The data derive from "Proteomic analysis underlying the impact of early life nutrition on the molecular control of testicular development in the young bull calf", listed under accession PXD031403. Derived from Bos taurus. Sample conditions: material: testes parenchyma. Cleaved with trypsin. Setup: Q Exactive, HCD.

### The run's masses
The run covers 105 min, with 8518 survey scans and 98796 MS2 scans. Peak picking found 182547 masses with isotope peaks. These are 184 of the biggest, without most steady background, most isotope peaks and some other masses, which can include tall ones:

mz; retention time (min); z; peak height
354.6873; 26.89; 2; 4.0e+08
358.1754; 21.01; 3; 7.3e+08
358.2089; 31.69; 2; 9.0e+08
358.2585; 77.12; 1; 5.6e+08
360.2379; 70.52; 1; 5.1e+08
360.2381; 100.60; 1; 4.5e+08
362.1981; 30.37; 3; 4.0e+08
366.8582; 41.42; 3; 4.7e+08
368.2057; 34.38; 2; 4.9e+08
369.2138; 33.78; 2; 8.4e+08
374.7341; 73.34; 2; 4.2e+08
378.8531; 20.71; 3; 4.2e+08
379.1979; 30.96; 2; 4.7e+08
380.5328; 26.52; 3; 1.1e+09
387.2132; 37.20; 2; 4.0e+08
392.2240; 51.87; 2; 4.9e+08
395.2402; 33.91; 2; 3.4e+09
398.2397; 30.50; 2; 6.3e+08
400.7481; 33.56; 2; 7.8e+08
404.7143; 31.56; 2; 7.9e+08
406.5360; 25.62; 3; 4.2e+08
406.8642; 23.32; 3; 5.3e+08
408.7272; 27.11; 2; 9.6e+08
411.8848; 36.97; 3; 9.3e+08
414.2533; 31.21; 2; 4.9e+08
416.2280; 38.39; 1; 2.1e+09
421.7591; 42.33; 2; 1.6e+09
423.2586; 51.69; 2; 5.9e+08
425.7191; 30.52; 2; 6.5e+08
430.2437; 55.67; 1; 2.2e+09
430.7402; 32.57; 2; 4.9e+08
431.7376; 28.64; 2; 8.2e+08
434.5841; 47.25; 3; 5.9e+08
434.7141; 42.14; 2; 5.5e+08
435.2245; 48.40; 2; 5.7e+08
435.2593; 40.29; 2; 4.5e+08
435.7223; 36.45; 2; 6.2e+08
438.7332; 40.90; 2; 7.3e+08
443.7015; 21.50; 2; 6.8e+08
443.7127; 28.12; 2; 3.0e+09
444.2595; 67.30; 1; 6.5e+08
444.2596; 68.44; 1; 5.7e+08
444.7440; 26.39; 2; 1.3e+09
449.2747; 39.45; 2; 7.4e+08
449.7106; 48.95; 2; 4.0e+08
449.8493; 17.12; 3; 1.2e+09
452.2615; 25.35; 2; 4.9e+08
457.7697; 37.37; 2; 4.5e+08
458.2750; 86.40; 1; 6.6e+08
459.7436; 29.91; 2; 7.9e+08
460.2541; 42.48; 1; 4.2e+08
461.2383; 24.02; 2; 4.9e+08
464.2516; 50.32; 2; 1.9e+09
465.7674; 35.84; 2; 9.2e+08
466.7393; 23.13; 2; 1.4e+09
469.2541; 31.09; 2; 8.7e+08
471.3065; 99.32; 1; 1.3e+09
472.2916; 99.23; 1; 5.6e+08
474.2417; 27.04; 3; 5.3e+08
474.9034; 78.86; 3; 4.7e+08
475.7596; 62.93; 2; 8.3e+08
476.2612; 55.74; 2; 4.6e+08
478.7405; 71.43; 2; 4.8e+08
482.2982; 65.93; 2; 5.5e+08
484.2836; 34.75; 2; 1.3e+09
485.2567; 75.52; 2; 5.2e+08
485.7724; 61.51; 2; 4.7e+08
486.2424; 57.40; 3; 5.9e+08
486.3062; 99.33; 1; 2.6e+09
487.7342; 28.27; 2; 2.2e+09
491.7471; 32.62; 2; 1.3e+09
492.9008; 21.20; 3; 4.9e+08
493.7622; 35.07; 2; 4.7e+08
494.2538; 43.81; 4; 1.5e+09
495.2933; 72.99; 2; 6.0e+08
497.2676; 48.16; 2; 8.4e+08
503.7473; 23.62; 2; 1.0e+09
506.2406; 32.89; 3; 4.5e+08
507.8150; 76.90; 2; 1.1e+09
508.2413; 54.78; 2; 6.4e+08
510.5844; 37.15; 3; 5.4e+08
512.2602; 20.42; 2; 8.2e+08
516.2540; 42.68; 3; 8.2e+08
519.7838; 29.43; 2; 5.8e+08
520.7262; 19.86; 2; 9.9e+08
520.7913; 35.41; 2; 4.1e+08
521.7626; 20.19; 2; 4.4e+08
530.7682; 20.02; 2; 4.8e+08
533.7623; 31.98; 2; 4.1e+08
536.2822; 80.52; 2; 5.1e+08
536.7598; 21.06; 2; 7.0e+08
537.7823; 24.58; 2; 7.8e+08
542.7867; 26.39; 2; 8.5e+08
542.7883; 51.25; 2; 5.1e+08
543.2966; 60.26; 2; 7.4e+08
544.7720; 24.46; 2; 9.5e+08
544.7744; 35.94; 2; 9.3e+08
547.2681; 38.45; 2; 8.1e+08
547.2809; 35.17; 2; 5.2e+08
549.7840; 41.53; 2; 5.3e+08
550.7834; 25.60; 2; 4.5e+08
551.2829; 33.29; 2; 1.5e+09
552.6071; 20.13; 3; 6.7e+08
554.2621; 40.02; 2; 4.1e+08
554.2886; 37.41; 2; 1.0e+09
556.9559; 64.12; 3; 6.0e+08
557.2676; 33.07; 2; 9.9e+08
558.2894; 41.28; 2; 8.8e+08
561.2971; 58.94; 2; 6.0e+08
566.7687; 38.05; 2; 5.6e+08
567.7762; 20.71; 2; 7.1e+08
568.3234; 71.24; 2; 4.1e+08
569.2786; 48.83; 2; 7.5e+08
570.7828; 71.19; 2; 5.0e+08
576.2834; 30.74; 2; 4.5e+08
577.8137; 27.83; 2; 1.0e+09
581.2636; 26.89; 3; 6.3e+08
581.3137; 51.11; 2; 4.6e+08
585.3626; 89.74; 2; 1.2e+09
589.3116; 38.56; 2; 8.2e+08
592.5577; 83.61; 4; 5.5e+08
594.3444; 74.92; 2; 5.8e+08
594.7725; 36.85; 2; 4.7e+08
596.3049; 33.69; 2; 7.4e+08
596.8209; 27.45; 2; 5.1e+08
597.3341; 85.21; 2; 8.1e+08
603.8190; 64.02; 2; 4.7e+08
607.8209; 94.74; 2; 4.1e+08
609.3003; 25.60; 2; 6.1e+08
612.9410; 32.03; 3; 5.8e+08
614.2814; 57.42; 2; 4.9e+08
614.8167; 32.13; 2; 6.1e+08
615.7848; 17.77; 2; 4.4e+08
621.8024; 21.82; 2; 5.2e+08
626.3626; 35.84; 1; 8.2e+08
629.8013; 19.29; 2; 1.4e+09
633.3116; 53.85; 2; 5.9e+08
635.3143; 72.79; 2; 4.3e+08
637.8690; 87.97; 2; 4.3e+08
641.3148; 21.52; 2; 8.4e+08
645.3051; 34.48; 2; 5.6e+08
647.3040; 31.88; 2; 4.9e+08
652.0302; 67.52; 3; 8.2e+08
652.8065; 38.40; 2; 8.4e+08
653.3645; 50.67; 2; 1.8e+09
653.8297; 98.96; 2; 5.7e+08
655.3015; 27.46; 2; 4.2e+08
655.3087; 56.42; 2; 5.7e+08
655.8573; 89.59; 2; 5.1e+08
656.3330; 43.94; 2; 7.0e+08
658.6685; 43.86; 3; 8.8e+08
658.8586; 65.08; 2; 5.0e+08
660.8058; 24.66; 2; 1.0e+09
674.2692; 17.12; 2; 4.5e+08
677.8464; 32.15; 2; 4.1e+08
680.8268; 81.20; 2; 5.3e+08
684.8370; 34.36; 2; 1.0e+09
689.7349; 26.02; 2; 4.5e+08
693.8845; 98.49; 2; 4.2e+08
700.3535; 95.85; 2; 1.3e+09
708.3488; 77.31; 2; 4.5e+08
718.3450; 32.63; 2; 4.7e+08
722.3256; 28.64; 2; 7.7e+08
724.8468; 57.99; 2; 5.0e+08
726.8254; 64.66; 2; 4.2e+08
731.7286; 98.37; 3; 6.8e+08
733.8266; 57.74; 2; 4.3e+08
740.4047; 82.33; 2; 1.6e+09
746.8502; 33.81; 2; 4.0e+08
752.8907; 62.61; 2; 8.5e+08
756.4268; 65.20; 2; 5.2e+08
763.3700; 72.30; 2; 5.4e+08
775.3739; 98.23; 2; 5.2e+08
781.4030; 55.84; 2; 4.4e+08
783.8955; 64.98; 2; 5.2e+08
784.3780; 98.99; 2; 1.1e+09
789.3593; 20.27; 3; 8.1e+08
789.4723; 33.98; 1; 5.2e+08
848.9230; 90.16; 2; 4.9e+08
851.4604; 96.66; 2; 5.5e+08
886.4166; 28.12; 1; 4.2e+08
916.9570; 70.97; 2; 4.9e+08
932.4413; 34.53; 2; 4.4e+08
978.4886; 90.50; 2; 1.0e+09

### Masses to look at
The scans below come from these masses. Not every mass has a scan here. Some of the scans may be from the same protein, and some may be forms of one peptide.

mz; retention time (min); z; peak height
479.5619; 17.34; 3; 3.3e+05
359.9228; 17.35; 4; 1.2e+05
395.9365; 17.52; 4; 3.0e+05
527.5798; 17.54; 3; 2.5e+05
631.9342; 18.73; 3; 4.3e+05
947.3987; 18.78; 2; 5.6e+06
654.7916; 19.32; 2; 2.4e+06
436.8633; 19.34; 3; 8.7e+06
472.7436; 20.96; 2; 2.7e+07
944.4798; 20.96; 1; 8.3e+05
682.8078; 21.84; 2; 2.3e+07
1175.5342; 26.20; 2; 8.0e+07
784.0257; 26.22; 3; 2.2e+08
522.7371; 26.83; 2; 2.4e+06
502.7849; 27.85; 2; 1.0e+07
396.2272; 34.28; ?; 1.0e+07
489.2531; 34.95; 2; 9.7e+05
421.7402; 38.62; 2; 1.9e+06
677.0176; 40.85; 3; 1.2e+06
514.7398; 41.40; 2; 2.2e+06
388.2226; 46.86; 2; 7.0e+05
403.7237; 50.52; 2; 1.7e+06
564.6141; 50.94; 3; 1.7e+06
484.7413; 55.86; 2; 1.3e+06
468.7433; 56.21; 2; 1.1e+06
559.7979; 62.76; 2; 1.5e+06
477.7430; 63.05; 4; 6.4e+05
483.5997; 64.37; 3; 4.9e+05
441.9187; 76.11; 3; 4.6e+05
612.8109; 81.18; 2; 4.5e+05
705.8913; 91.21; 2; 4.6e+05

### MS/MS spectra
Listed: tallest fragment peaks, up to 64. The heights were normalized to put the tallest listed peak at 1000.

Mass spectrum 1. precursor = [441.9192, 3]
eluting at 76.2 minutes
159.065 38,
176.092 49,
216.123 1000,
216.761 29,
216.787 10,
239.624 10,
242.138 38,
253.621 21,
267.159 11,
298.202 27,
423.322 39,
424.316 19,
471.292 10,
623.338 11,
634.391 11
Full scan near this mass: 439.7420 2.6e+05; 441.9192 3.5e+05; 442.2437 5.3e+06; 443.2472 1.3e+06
Leading candidate: PVDGHALAIFGVK
Assignment confidence: weak
Also possible: -
Protein: Complement C3 (LOC528040, E1B805), if the peptide is right
Fragment annotation: 634.391 [y6], 253.621 [b5 2+]

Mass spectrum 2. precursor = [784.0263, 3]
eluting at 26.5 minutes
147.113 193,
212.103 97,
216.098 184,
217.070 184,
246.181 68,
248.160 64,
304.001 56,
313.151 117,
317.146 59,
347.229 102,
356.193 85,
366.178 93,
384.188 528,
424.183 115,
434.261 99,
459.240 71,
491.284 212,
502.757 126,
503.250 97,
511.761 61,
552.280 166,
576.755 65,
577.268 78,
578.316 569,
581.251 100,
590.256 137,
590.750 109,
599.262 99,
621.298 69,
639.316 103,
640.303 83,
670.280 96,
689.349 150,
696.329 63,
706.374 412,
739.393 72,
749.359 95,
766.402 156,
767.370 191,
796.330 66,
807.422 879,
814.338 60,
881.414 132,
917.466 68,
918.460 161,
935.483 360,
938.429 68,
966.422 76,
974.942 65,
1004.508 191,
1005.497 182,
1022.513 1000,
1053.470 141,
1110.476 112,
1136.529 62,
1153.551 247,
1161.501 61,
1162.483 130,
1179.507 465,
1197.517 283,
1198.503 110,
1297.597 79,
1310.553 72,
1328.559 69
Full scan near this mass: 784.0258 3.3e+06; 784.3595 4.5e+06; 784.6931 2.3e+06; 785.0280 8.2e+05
Leading candidate: APNTPASGANGDGSMSQTQSGSTVK
Assignment confidence: very strong
Also possible: -
Protein: Protease 1 (P15636, Achromobacter lyticus), a common contaminant
Fragment annotation: 147.113 [y1], 246.181 [y2], 347.229 [y3], 434.261 [y4], 491.284 [y5], 578.316 [y6], 706.374 [y7], 807.422 [y8], 935.483 [y9], 1022.513 [y10], 511.761 [y10 2+], 1153.551 [y11], 1297.597 [y13], 384.188 [b4], 552.280 [b6], 639.316 [b7], 696.329 [b8], 767.370 [b9], 881.414 [b10], 938.429 [b11], 1053.470 [b12], 1110.476 [b13], 1197.517 [b14], 1328.559 [b15], 689.349 [y7-NH3], 917.466 [y9-H2O], 918.460 [y9-NH3], 459.240 [y9-H2O 2+], 1004.508 [y10-H2O], 1005.497 [y10-NH3], 502.757 [y10-H2O 2+], 503.250 [y10-NH3 2+], 1136.529 [y11-NH3], 640.303 [y13-H2O 2+], 974.942 [y21-H2O 2+], 366.178 [b4-H2O], 621.298 [b7-H2O], 749.359 [b9-H2O], 1179.507 [b14-H2O], 1310.553 [b15-H2O], 356.193 [a4], 212.103 [int. PN], 216.098 [int. NT], 313.151 [int. PNT], 317.146 [int. SQT]

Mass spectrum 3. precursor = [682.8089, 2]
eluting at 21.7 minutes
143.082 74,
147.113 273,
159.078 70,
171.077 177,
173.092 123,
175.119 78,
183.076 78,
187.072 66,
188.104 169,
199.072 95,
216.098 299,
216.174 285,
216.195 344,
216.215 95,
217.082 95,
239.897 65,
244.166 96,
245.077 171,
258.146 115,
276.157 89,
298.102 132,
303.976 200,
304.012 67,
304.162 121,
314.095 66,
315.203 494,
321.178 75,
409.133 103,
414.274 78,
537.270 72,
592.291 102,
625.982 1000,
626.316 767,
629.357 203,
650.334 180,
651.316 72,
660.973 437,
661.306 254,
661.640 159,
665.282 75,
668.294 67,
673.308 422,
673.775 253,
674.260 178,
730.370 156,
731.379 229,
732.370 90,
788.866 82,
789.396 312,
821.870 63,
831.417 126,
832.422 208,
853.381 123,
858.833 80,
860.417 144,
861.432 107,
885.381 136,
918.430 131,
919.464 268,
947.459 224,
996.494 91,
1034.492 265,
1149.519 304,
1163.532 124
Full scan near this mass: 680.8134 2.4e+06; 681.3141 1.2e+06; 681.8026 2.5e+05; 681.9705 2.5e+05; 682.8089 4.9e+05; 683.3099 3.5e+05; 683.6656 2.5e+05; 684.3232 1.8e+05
Leading candidate: NTDSSAC[Carbamidomethyl]GGSLPAK
Assignment confidence: very strong
Also possible: -
Protein: HAUS augmin like complex subunit 6 (HAUS6, E1BG87)
Fragment annotation: 147.113 [y1], 315.203 [y3], 629.357 [y7], 789.396 [y8], 947.459 [y10], 1034.492 [y11], 1149.519 [y12], 216.098 [b2], 199.072 [b2-NH3], 314.095 [b3-NH3], 188.104 [a2], 258.146 [int. GSL]

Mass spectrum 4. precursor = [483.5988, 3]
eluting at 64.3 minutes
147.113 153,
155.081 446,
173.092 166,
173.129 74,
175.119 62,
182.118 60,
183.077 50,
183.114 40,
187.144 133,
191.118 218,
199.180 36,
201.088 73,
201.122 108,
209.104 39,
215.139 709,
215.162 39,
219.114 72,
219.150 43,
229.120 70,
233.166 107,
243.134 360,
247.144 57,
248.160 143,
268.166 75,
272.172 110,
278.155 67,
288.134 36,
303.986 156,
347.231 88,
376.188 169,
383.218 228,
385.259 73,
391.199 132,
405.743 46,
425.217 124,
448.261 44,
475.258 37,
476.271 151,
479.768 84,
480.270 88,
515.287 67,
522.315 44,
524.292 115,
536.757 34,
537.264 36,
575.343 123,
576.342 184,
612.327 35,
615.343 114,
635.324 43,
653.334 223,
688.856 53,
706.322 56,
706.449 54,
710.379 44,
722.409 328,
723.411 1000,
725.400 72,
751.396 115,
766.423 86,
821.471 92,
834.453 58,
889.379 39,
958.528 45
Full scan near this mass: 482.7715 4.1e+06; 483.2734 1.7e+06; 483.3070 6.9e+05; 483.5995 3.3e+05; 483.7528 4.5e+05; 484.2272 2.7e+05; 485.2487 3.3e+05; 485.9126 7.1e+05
Leading candidate: AFSIAHDALHIPR at M+1
Assignment confidence: strong
Also possible: -
Protein: Calmin (CLMN, A0A3Q1M7W6)
Fragment annotation: 175.119 [y1], 272.172 [y2], 385.259 [y3], 522.315 [y4], 706.449 [y6], 821.471 [y7], 958.528 [y8], 479.768 [y8 2+], 515.287 [y9 2+], 615.343 [y11 2+], 219.114 [b2], 288.134 [b3-H2O], 191.118 [a2], 278.155 [a3], 480.270 [y8 2+ iso1]

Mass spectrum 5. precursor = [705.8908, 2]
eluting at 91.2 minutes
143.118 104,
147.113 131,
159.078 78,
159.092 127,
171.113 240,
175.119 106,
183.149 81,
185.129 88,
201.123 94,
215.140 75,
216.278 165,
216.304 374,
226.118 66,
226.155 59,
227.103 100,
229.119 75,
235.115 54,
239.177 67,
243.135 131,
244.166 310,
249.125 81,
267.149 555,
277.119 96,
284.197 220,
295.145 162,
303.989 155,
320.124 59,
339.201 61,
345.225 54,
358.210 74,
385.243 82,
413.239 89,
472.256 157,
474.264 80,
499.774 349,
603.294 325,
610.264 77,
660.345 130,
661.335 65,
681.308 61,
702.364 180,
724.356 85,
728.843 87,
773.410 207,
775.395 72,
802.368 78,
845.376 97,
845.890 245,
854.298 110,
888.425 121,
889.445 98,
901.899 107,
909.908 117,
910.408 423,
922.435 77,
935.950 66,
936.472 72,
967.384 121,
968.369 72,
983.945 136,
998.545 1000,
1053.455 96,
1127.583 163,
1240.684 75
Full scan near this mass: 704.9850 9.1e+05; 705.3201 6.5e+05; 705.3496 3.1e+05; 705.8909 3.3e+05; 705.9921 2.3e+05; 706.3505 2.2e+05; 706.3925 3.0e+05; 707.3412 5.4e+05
Leading candidate: VALEPQLWELGR
Assignment confidence: very strong
Also possible: -
Protein: Lysophosphatidylcholine acyltransferase 4 (LPCAT4, A0AAA9SAW2)
Fragment annotation: 175.119 [y1], 345.225 [y3], 474.264 [y4], 660.345 [y5], 998.545 [y8], 499.774 [y8 2+], 1127.583 [y9], 171.113 [b2], 284.197 [b3], 413.239 [b4], 143.118 [a2], 385.243 [a4], 339.201 [int. PQL], 159.092 [Imm-W]

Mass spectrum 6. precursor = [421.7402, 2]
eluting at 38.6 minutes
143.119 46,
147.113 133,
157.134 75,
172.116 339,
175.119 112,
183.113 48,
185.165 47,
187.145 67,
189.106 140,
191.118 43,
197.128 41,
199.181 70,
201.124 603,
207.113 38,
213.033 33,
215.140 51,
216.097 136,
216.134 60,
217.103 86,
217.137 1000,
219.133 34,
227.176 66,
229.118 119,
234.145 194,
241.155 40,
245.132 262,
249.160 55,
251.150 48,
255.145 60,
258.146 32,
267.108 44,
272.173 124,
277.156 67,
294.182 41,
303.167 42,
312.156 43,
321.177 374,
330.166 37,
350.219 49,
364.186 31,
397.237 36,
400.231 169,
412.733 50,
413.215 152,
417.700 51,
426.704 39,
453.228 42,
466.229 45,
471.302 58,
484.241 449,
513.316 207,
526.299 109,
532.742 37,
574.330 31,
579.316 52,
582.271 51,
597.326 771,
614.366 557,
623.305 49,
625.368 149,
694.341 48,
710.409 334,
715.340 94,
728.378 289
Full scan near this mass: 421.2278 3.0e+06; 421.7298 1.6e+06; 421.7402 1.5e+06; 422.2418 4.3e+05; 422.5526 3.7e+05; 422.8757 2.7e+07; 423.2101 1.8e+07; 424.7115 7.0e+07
Leading candidate: DLTLQPR
Assignment confidence: very strong
Also possible: -
Protein: RanBP-type and C3HC4-type zinc finger-containing protein 1 (RBCK1, A0AAA9SRJ4)
Fragment annotation: 175.119 [y1], 272.173 [y2], 400.231 [y3], 513.316 [y4], 614.366 [y5], 229.118 [b2], 330.166 [b3], 255.145 [y2-NH3], 312.156 [b3-H2O], 201.124 [a2], 412.733 [parent-H2O 2+]
Likely also present: MLIYSSK (2+), giving 147.113 [y1], 234.145 [y2], 245.132 [b2], 321.177 [y3], 484.241 [y4], 597.326 [y5], 710.409 [y6]

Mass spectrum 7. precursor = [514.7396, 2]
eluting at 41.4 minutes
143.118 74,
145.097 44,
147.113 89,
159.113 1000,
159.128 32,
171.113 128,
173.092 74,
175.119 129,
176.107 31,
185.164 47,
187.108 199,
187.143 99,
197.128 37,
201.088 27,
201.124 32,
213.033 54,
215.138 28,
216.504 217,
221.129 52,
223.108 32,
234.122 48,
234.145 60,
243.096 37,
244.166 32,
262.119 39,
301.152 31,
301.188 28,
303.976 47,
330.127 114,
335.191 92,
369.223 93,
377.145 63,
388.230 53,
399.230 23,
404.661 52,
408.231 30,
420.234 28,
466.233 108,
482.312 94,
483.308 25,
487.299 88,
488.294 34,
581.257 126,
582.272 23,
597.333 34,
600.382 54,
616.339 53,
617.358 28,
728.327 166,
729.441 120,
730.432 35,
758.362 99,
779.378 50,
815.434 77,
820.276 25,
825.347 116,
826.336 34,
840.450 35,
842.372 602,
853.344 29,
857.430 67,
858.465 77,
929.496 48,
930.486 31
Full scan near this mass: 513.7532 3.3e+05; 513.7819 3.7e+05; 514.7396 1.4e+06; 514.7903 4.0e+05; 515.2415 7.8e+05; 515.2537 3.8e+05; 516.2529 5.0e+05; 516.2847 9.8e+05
Leading candidate: SVNFDMTSK
Assignment confidence: very strong
Also possible: -
Protein: Programmed cell death 6-interacting protein (PDCD6IP, E1BKM4)
Fragment annotation: 147.113 [y1], 234.145 [y2], 335.191 [y3], 466.233 [y4], 581.257 [y5], 728.327 [y6], 842.372 [y7], 187.108 [b2], 301.152 [b3], 825.347 [y7-NH3], 159.113 [a2], 234.122 [int. NF-CO], 262.119 [int. NF], 377.145 [int. NFD]
Likely also present: VAEELVAAAR (2+), giving 171.113 [b2], 175.119 [y1], 388.230 [y4], 487.299 [y5], 600.382 [y6], 858.465 [y8]

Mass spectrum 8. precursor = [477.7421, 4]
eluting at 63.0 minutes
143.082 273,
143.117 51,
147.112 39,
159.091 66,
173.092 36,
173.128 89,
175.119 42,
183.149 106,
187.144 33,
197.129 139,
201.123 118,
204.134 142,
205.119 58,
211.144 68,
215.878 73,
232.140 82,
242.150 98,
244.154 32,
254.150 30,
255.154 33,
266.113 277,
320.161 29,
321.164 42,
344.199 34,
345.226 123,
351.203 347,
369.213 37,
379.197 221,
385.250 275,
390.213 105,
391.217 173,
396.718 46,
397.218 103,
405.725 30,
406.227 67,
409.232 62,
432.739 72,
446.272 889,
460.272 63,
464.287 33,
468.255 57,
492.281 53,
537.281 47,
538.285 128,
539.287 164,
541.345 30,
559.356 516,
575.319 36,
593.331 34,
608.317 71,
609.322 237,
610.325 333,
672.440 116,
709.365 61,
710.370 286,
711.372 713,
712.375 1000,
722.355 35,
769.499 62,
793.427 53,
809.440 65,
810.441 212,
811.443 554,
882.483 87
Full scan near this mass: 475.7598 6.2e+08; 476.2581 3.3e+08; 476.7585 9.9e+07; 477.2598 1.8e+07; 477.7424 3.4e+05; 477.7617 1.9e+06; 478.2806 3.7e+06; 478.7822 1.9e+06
Leading candidate: ALFHHYYPIEIDPHR
Assignment confidence: weak
Also possible: APQMDWSKKNELFSNL - very weak
Protein: 5'-nucleotidase (NT5C3B, F1MLB9), if the peptide is right
Fragment annotation (first sequence): 175.119 [y1], 409.232 [y3], 205.119 [y3 2+]
Likely also present: EGPLLTLGR (2+), giving 232.140 [y2], 345.226 [y3], 446.272 [y4], 559.356 [y5], 672.440 [y6]

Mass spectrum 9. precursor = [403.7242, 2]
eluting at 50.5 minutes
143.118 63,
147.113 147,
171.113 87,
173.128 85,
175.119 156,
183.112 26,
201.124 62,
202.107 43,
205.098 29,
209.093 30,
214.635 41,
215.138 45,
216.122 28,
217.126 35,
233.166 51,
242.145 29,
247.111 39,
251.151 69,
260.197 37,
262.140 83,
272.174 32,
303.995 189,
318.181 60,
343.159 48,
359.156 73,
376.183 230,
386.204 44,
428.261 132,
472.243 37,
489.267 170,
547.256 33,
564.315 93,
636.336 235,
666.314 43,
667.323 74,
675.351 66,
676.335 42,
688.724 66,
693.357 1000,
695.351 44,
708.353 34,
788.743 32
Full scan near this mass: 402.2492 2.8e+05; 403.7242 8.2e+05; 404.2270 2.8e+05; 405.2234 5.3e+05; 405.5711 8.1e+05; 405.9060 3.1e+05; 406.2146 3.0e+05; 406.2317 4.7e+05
Leading candidate: IGFLNDK
Assignment confidence: very strong
Also possible: -
Protein: 5'-nucleotidase (NT5C3B, F1MLB9)
Fragment annotation: 147.113 [y1], 262.140 [y2], 376.183 [y3], 489.267 [y4], 636.336 [y5], 693.357 [y6], 171.113 [b2], 318.181 [b3], 359.156 [y3-NH3], 472.243 [y4-NH3], 675.351 [y6-H2O], 676.335 [y6-NH3], 143.118 [a2], 205.098 [int. GF], 343.159 [int. LND]

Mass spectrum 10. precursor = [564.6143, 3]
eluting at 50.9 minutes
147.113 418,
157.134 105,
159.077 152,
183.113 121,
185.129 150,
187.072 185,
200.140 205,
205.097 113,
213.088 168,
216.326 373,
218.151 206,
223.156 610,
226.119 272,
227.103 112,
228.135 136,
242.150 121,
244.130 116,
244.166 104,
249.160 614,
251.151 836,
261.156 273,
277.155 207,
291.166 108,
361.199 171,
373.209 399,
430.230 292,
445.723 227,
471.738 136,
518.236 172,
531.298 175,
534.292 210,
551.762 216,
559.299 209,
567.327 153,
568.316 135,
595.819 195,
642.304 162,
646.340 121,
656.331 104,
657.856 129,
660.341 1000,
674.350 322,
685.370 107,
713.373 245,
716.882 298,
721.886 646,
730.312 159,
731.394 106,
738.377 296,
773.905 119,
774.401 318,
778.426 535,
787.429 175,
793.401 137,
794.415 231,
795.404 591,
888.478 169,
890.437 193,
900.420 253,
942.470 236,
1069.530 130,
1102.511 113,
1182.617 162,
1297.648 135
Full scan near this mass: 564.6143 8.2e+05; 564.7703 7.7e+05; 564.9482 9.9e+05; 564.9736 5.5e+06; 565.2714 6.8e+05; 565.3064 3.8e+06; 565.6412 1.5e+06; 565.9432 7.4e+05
Leading candidate: YILAEPDPHAPDPEK
Assignment confidence: strong
Also possible: -
Protein: ASH2 like, histone lysine methyltransferase complex subunit (ASH2L, A0AAA9SRP0)
Fragment annotation: 147.113 [y1], 373.209 [y3], 656.331 [y6], 890.437 [y8], 445.723 [y8 2+], 1102.511 [y10], 551.762 [y10 2+], 277.155 [b2], 249.160 [a2]

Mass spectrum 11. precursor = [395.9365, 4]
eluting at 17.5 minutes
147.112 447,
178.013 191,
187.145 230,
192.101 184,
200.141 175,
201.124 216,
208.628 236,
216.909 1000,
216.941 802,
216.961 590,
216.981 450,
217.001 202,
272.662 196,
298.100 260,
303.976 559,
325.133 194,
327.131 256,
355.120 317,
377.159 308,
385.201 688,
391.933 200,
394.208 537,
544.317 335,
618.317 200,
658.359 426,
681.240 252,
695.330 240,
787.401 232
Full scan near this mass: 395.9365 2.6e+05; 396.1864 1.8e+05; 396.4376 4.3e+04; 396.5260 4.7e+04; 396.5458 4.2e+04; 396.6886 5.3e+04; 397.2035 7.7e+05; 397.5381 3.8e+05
Leading candidate: GC[Carbamidomethyl]HPNDIENPRGSK
Assignment confidence: strong
Also possible: -
Protein: Integrin beta-1 (ITGB1, P53712)
Fragment annotation: 147.112 [y1], 544.317 [y5], 272.662 [y5 2+], 658.359 [y6], 787.401 [y7], 394.208 [y7 2+], 355.120 [b3], 681.240 [b6], 385.201 [y7-H2O 2+], 327.131 [int. PND]

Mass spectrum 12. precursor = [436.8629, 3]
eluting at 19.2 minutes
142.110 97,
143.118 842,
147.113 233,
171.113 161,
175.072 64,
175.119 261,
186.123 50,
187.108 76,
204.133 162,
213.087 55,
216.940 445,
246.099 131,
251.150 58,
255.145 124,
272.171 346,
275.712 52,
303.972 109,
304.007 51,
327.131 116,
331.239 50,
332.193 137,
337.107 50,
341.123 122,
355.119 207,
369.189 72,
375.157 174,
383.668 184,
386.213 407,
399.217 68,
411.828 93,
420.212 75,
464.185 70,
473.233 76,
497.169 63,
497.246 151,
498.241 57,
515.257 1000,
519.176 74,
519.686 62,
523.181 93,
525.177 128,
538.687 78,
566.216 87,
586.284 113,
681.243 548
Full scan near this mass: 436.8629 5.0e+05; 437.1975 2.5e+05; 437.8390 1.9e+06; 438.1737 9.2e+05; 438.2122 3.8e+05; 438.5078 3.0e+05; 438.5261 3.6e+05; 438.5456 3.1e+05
Compared with scan 11, this peptide measures about 272.15 Da lighter. Shared peaks include scan 11's b3 and b6. Shifted by that mass: that scan's y5 to 272.171 (y2 here), y6 to 386.213 (y3 here), y7 to 515.257 (y4 here).
Leading candidate: GC[Carbamidomethyl]HPNDIENPR
Assignment confidence: very strong
Also possible: -
Protein: Integrin beta-1 (ITGB1, P53712)
Fragment annotation: 175.119 [y1], 272.171 [y2], 386.213 [y3], 515.257 [y4], 355.119 [b3], 566.216 [b5], 681.243 [b6], 341.123 [b6 2+], 255.145 [y2-NH3], 369.189 [y3-NH3], 497.246 [y4-H2O], 498.241 [y4-NH3], 420.212 [y7-H2O 2+], 337.107 [b3-H2O], 327.131 [int. PND], 464.185 [int. HPND]

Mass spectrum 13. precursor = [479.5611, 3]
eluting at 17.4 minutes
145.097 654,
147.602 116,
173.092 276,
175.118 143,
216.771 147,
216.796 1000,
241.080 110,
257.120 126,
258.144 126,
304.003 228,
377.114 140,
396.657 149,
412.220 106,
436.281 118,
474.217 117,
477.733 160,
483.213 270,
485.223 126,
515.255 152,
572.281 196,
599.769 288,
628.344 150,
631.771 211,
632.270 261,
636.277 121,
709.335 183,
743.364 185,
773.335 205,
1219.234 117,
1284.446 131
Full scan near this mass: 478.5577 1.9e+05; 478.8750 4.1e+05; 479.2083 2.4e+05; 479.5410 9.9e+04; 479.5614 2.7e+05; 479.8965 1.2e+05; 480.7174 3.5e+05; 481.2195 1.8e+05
Compared with scan 12, this peptide measures about 128.09 Da heavier. Recurring here: that scan's y1 and y4. Moved by the same mass: scan 12's b3 to 483.213 (b4 here).
Leading candidate: KGC[Carbamidomethyl]HPNDIENPR
Assignment confidence: strong
Also possible: -
Protein: Integrin beta-1 (ITGB1, P53712)
Fragment annotation: 175.118 [y1], 515.255 [y4], 628.344 [y5], 743.364 [y6], 477.733 [y8 2+], 483.213 [b4], 396.657 [b7-NH3 2+]

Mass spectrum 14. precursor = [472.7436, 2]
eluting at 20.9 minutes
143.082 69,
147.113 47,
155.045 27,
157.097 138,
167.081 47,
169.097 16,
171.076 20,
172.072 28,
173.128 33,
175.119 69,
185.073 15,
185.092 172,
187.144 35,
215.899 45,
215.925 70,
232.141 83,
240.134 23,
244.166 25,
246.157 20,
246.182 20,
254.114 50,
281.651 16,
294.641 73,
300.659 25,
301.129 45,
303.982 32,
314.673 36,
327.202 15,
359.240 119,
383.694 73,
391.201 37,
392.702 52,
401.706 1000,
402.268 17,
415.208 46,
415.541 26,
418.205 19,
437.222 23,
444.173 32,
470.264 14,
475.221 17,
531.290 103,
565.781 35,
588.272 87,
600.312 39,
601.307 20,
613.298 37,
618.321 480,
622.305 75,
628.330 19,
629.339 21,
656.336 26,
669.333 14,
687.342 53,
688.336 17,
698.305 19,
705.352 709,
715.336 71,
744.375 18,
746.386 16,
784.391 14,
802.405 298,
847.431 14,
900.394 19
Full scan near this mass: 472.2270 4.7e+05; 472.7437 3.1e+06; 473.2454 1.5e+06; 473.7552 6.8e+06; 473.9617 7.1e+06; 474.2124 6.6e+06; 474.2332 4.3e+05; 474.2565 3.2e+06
Leading candidate: AAPSSGDLAR
Assignment confidence: very strong
Also possible: -
Protein: Transmembrane protein 119 (TMEM119, A0ABI0P505)
Fragment annotation: 175.119 [y1], 246.157 [y2], 359.240 [y3], 531.290 [y5], 618.321 [y6], 705.352 [y7], 802.405 [y8], 401.706 [y8 2+], 437.222 [y9 2+], 143.082 [b2], 240.134 [b3], 600.312 [y6-H2O], 300.659 [y6-H2O 2+], 687.342 [y7-H2O], 784.391 [y8-H2O], 392.702 [y8-H2O 2+], 157.097 [int. PS-CO], 167.081 [int. PS-H2O], 169.097 [int. AP], 185.092 [int. PS], 444.173 [int. PSSGD]

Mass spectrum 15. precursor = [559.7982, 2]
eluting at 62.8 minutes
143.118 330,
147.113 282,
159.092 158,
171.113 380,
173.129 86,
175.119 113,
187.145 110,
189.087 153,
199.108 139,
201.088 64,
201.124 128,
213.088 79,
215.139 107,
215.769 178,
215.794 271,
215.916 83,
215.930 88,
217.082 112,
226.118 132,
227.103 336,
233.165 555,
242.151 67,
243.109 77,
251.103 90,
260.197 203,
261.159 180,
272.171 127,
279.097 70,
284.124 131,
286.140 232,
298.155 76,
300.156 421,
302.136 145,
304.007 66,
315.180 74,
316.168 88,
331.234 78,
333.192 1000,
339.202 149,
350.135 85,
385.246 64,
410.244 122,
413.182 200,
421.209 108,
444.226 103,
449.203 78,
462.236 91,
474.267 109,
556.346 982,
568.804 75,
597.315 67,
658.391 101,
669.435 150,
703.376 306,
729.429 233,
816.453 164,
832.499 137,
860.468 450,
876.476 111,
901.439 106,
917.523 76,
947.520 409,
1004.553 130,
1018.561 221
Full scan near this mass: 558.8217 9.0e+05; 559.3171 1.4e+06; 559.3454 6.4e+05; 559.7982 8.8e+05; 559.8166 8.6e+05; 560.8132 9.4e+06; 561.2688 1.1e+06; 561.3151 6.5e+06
Leading candidate: NGAALDILGM[Oxidation]K
Assignment confidence: weak
Also possible: -
Protein: Caspase-4 (CASP4, Q5E9C1) (or a close relative), if the peptide is right
Fragment annotation: 147.113 [y1], 876.476 [y8], 947.520 [y9], 474.267 [y9 2+], 1004.553 [y10], 243.109 [b3]
Likely also present: VADYIPQLAK (2+), giving 171.113 [b2], 286.140 [b3], 331.234 [y3], 449.203 [b4], 556.346 [y5], 1018.561 [y9]

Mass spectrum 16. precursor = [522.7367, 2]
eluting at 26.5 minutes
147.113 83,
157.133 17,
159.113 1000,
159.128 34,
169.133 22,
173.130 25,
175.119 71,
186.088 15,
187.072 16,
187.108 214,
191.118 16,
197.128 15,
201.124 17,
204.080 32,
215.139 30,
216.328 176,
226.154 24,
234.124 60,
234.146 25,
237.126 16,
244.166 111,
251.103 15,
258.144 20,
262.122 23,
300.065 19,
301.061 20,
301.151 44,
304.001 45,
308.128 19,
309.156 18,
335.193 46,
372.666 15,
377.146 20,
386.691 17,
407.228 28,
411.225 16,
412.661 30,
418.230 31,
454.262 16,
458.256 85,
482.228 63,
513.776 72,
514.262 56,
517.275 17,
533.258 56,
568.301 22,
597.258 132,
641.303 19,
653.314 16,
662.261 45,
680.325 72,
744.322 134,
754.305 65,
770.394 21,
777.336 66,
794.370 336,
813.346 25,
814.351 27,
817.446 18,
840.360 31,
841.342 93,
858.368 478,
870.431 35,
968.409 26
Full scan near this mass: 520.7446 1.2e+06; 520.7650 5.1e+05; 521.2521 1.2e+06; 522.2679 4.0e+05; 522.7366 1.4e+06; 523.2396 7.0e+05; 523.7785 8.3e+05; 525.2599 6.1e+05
Compared with scan 7, this peptide measures about 15.99 Da heavier. Recurring here: that scan's b2, b3, y1, y2 and y3. Moved by the same mass: scan 7's y4 to 482.228, y5 to 597.258, y6 to 744.322, y7 to 858.368.
Leading candidate: SVNFDM[Oxidation]TSK
Assignment confidence: very strong
Also possible: -
Protein: Programmed cell death 6-interacting protein (PDCD6IP, E1BKM4)
Fragment annotation: 147.113 [y1], 234.146 [y2], 335.193 [y3], 482.228 [y4], 597.258 [y5], 744.322 [y6], 372.666 [y6 2+], 858.368 [y7], 187.108 [b2], 301.151 [b3], 418.230 [y4-CH4SO], 533.258 [y5-CH4SO], 680.325 [y6-CH4SO], 794.370 [y7-CH4SO], 840.360 [y7-H2O], 841.342 [y7-NH3], 159.113 [a2], 377.146 [int. NFD]

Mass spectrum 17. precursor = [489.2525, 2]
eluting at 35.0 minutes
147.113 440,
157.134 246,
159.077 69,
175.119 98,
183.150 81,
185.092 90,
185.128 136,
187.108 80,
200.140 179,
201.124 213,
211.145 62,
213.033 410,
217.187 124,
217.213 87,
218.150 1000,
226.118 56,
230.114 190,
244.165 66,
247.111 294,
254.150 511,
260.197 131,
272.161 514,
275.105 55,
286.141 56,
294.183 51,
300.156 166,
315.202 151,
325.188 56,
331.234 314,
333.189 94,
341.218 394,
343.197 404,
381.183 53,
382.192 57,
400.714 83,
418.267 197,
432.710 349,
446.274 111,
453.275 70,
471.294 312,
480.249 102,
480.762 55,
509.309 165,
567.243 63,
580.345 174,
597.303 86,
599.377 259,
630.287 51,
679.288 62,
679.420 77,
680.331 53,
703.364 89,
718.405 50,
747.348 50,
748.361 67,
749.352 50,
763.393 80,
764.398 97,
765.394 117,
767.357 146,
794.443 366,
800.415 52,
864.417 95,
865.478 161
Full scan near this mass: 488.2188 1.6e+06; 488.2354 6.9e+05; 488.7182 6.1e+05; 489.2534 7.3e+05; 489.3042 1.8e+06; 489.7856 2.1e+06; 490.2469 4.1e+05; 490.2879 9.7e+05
Leading candidate: IPSLADSM[Oxidation]K
Assignment confidence: strong
Also possible: -
Protein: Complement C3 (LOC528040, E1B805)
Fragment annotation: 147.113 [y1], 381.183 [y3], 567.243 [y5], 680.331 [y6], 767.357 [y7], 864.417 [y8], 432.710 [y8 2+], 211.145 [b2], 703.364 [y7-CH4SO], 749.352 [y7-H2O], 800.415 [y8-CH4SO], 400.714 [y8-CH4SO 2+], 183.150 [a2], 480.249 [parent-H2O 2+]
Likely also present: LADVAPAPPK (2+), giving 185.128 [b2], 244.165 [y2], 300.156 [b3], 341.218 [y3], 509.309 [y5], 580.345 [y6], 679.420 [y7], 794.443 [y8], 865.478 [y9]

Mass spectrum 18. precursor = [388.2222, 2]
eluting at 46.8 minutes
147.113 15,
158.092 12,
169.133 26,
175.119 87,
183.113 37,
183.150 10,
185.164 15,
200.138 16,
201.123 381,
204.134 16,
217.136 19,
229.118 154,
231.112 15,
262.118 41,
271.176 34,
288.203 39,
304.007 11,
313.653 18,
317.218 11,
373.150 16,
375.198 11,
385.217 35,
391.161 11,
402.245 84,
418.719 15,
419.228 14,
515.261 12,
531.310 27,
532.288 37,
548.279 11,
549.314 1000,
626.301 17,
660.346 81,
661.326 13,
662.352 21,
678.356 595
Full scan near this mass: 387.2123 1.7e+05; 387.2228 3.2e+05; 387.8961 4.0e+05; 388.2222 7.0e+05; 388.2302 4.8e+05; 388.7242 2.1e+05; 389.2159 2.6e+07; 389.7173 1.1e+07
Leading candidate: LMDVIGK
Assignment confidence: strong
Also possible: -
Protein: Probable ATP-dependent RNA helicase DDX4 (DDX4, Q5W5U4)
Fragment annotation: 147.113 [y1], 204.134 [y2], 317.218 [y3], 531.310 [y5], 662.352 [y6], 217.136 [a2]

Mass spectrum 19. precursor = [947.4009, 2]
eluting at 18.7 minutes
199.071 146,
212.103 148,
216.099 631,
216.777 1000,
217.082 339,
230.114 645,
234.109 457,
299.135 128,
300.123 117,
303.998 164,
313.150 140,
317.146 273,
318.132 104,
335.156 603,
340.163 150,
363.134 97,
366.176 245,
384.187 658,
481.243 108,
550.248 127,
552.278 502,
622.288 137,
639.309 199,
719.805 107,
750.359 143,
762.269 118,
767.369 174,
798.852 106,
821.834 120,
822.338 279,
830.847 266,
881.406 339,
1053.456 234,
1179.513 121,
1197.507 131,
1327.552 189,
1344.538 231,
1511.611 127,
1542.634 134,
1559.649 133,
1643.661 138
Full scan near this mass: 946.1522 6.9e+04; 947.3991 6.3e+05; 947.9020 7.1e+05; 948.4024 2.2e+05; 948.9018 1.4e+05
Compared with scan 2, the neutral mass is about 456.27 Da lighter. The peaks in common include scan 2's b4, b6, b7, b9, b10, b12 and b14.
Leading candidate: APNTPASGANGDGSM[Oxidation]SQTQS
Assignment confidence: very strong
Also possible: -
Protein: Protease 1 (P15636, Achromobacter lyticus), a common contaminant
Fragment annotation: 234.109 [y2], 335.156 [y3], 550.248 [y5], 384.187 [b4], 481.243 [b5], 552.278 [b6], 639.309 [b7], 767.369 [b9], 881.406 [b10], 1053.456 [b12], 1197.507 [b14], 1344.538 [b15], 1559.649 [b17], 216.099 [y2-H2O], 217.082 [y2-NH3], 317.146 [y3-H2O], 318.132 [y3-NH3], 366.176 [b4-H2O], 622.288 [b7-NH3], 1179.513 [b14-H2O], 1542.634 [b17-NH3], 1643.661 [b18-NH3], 212.103 [int. PN], 230.114 [int. QT], 313.150 [int. PNT], 363.134 [int. M[Oxidation]SQ]

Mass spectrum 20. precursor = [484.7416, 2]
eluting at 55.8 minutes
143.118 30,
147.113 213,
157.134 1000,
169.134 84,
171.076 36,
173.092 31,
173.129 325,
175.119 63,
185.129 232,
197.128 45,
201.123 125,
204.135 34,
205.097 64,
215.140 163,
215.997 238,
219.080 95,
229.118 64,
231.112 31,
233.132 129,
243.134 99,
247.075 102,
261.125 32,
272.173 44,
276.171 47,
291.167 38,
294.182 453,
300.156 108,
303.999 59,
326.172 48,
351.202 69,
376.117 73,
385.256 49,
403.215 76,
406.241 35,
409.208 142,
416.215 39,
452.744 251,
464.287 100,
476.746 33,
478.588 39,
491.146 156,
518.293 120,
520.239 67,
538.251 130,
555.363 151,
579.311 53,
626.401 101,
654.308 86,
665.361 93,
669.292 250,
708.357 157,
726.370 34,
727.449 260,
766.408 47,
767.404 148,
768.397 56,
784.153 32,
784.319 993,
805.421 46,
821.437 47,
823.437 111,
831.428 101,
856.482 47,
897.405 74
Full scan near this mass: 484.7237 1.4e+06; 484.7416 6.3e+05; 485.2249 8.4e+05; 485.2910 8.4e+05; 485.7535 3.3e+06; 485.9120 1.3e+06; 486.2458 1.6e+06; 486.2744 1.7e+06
Leading candidate: M[Oxidation]LEDLGFK
Assignment confidence: very strong
Also possible: -
Protein: RanBP-type and C3HC4-type zinc finger-containing protein 1 (RBCK1, A0AAA9SRJ4)
Fragment annotation: 147.113 [y1], 294.182 [y2], 351.202 [y3], 464.287 [y4], 579.311 [y5], 708.357 [y6], 821.437 [y7], 261.125 [b2], 276.171 [y2-H2O], 197.128 [b2-CH4SO], 326.172 [b3-CH4SO], 233.132 [a2], 452.744 [parent-CH4SO 2+]

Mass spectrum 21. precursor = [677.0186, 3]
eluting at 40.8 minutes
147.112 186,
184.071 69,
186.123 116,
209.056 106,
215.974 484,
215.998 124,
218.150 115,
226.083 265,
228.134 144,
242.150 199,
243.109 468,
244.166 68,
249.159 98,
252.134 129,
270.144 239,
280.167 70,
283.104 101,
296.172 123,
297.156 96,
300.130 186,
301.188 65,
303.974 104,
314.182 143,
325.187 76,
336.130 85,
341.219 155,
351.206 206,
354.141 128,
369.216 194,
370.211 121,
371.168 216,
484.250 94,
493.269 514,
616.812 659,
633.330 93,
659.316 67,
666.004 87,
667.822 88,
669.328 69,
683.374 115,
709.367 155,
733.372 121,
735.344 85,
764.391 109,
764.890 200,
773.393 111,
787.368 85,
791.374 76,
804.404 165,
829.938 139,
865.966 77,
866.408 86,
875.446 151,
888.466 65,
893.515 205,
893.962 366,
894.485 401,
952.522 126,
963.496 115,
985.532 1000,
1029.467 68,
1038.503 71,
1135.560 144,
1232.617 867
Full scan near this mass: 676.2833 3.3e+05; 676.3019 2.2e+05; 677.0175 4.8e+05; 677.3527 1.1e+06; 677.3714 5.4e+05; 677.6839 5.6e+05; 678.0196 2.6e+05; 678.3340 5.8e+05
Leading candidate: NQGAIQGKPPYAASAEEVAK
Assignment confidence: very strong
Also possible: -
Protein: Constitutive coactivator of PPAR-gamma-like protein 1 (FAM120A, A6H7H1)
Fragment annotation: 147.112 [y1], 218.150 [y2], 733.372 [y7], 804.404 [y8], 875.446 [y9], 1038.503 [y10], 1135.560 [y11], 1232.617 [y12], 616.812 [y12 2+], 709.367 [y14 2+], 773.393 [y15 2+], 829.938 [y16 2+], 893.962 [y18 2+], 243.109 [b2], 300.130 [b3], 371.168 [b4], 484.250 [b5], 669.328 [b7], 894.485 [b9], 787.368 [y8-NH3], 764.391 [y15-H2O 2+], 764.890 [y15-NH3 2+], 226.083 [b2-NH3], 283.104 [b3-NH3], 354.141 [b4-NH3], 186.123 [int. GK], 242.150 [int. IQ], 314.182 [int. QGK], 370.211 [int. QGAI]

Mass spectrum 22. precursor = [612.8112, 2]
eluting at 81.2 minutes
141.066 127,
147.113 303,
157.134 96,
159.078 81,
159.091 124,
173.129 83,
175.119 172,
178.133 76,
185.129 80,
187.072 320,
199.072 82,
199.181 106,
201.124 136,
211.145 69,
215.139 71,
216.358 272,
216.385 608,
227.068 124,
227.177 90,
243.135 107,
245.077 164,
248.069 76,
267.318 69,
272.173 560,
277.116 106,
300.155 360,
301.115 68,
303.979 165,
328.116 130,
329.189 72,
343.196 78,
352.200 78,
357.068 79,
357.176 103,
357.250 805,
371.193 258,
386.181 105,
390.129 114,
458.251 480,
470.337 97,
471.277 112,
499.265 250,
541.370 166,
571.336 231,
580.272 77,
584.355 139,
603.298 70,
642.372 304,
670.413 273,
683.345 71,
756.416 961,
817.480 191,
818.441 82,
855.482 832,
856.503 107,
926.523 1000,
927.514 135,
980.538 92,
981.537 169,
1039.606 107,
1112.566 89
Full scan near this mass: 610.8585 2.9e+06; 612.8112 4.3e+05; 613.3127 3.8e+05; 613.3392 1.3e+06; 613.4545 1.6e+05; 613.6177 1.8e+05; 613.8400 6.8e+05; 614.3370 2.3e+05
Leading candidate: EDYFEAIPLK
Assignment confidence: very strong
Also possible: -
Protein: Calmin (CLMN, A0A3Q1M7W6)
Fragment annotation: 147.113 [y1], 357.250 [y3], 470.337 [y4], 541.370 [y5], 670.413 [y6], 817.480 [y7], 980.538 [y8], 245.077 [b2], 227.068 [b2-H2O], 390.129 [b3-H2O]
Likely also present: GEIAVNALWPR (2+), giving 175.119 [y1], 187.072 [b2], 272.173 [y2], 300.155 [b3], 371.193 [b4], 458.251 [y3], 571.336 [y4], 642.372 [y5], 756.416 [y6], 855.482 [y7], 926.523 [y8], 1039.606 [y9]

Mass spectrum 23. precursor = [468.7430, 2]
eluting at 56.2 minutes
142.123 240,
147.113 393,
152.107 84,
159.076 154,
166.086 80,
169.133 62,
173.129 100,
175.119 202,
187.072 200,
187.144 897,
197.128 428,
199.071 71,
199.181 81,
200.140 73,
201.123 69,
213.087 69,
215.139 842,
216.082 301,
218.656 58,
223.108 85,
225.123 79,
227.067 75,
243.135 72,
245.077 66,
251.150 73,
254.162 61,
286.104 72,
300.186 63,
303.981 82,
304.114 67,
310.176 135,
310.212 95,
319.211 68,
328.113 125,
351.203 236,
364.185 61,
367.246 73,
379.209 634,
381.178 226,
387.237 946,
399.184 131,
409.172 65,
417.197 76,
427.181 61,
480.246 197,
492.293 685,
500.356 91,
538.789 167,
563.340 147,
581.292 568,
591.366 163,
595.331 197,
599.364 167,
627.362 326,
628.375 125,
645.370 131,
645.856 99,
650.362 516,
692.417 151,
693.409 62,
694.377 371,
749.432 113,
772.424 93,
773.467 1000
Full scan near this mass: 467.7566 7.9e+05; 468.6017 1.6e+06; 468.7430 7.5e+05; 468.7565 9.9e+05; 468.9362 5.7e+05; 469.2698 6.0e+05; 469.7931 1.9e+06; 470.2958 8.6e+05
Leading candidate: EDTVLGFR
Assignment confidence: very strong
Also possible: -
Protein: Complement C3 (LOC528040, E1B805)
Fragment annotation: 175.119 [y1], 379.209 [y3], 492.293 [y4], 591.366 [y5], 245.077 [b2], 227.067 [b2-H2O], 328.113 [b3-H2O], 427.181 [b4-H2O]

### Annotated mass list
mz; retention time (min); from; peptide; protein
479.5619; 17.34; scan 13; KGC[Carbamidomethyl]HPNDIENPR; ITGB1
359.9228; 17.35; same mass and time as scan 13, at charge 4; KGC[Carbamidomethyl]HPNDIENPR; ITGB1
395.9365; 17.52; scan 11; GC[Carbamidomethyl]HPNDIENPRGSK; ITGB1
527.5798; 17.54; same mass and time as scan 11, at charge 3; GC[Carbamidomethyl]HPNDIENPRGSK; ITGB1
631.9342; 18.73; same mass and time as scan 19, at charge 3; APNTPASGANGDGSM[Oxidation]SQTQS; Protease 1 (P15636) of Achromobacter lyticus, a contaminant
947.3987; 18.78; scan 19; APNTPASGANGDGSM[Oxidation]SQTQS; Protease 1 (P15636) of Achromobacter lyticus, a contaminant
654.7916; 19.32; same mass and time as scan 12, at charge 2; GC[Carbamidomethyl]HPNDIENPR; ITGB1
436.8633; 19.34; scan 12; GC[Carbamidomethyl]HPNDIENPR; ITGB1
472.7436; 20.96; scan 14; AAPSSGDLAR; TMEM119
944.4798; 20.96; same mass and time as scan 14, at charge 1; AAPSSGDLAR; TMEM119
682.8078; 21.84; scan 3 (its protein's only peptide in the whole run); NTDSSAC[Carbamidomethyl]GGSLPAK; HAUS6 (rests on one peptide)
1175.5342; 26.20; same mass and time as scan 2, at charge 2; APNTPASGANGDGSMSQTQSGSTVK; Protease 1 (P15636) of Achromobacter lyticus, a contaminant
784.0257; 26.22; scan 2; APNTPASGANGDGSMSQTQSGSTVK; Protease 1 (P15636) of Achromobacter lyticus, a contaminant
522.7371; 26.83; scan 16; SVNFDM[Oxidation]TSK; PDCD6IP
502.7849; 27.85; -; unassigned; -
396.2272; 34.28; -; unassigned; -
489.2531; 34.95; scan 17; IPSLADSM[Oxidation]K; Complement C3 (E1B805)
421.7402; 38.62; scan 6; DLTLQPR; RBCK1
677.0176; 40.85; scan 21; NQGAIQGKPPYAASAEEVAK; FAM120A
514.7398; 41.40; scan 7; SVNFDMTSK; PDCD6IP
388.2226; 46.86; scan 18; LMDVIGK; DDX4
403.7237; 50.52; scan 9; IGFLNDK; NT5C3B
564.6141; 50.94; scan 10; YILAEPDPHAPDPEK; ASH2L
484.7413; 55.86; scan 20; M[Oxidation]LEDLGFK; RBCK1
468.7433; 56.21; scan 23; EDTVLGFR; Complement C3 (E1B805)
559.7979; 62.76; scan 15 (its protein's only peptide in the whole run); NGAALDILGM[Oxidation]K (uncertain); CASP4 (or a close relative), if the peptide is right (rests on one peptide)
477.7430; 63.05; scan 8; ALFHHYYPIEIDPHR (only a guess); NT5C3B, if the peptide is right
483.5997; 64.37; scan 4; AFSIAHDALHIPR at M+1; CLMN
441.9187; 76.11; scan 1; PVDGHALAIFGVK (uncertain); Complement C3 (E1B805), if the peptide is right
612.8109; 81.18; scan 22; EDYFEAIPLK; CLMN
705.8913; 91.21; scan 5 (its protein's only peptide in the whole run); VALEPQLWELGR; LPCAT4 (rests on one peptide)

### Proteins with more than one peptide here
- Scans 2 and 19: 2 peptides of Protease 1 (P15636, Achromobacter lyticus), a common contaminant. These scans cover residues 287-311 of its 653 residues.
- Scans 4 and 22: 2 peptides of Calmin (CLMN, A0A3Q1M7W6). These scans cover residues 303-315 and 613-622 of its 1089 residues.
- Scans 6 and 20: 2 peptides of RanBP-type and C3HC4-type zinc finger-containing protein 1 (RBCK1, A0AAA9SRJ4). These scans cover residues 151-165 of its 571 residues.
- Scans 11, 12 and 13: 3 peptides of Integrin beta-1 (ITGB1, P53712). These scans cover residues 73-87 of its 798 residues.
- Scans 17 and 23: 2 peptides of Complement C3 (LOC528040, E1B805). These scans cover residues 1159-1167 and 1454-1461 of its 1662 residues. Scan 1 may belong here too.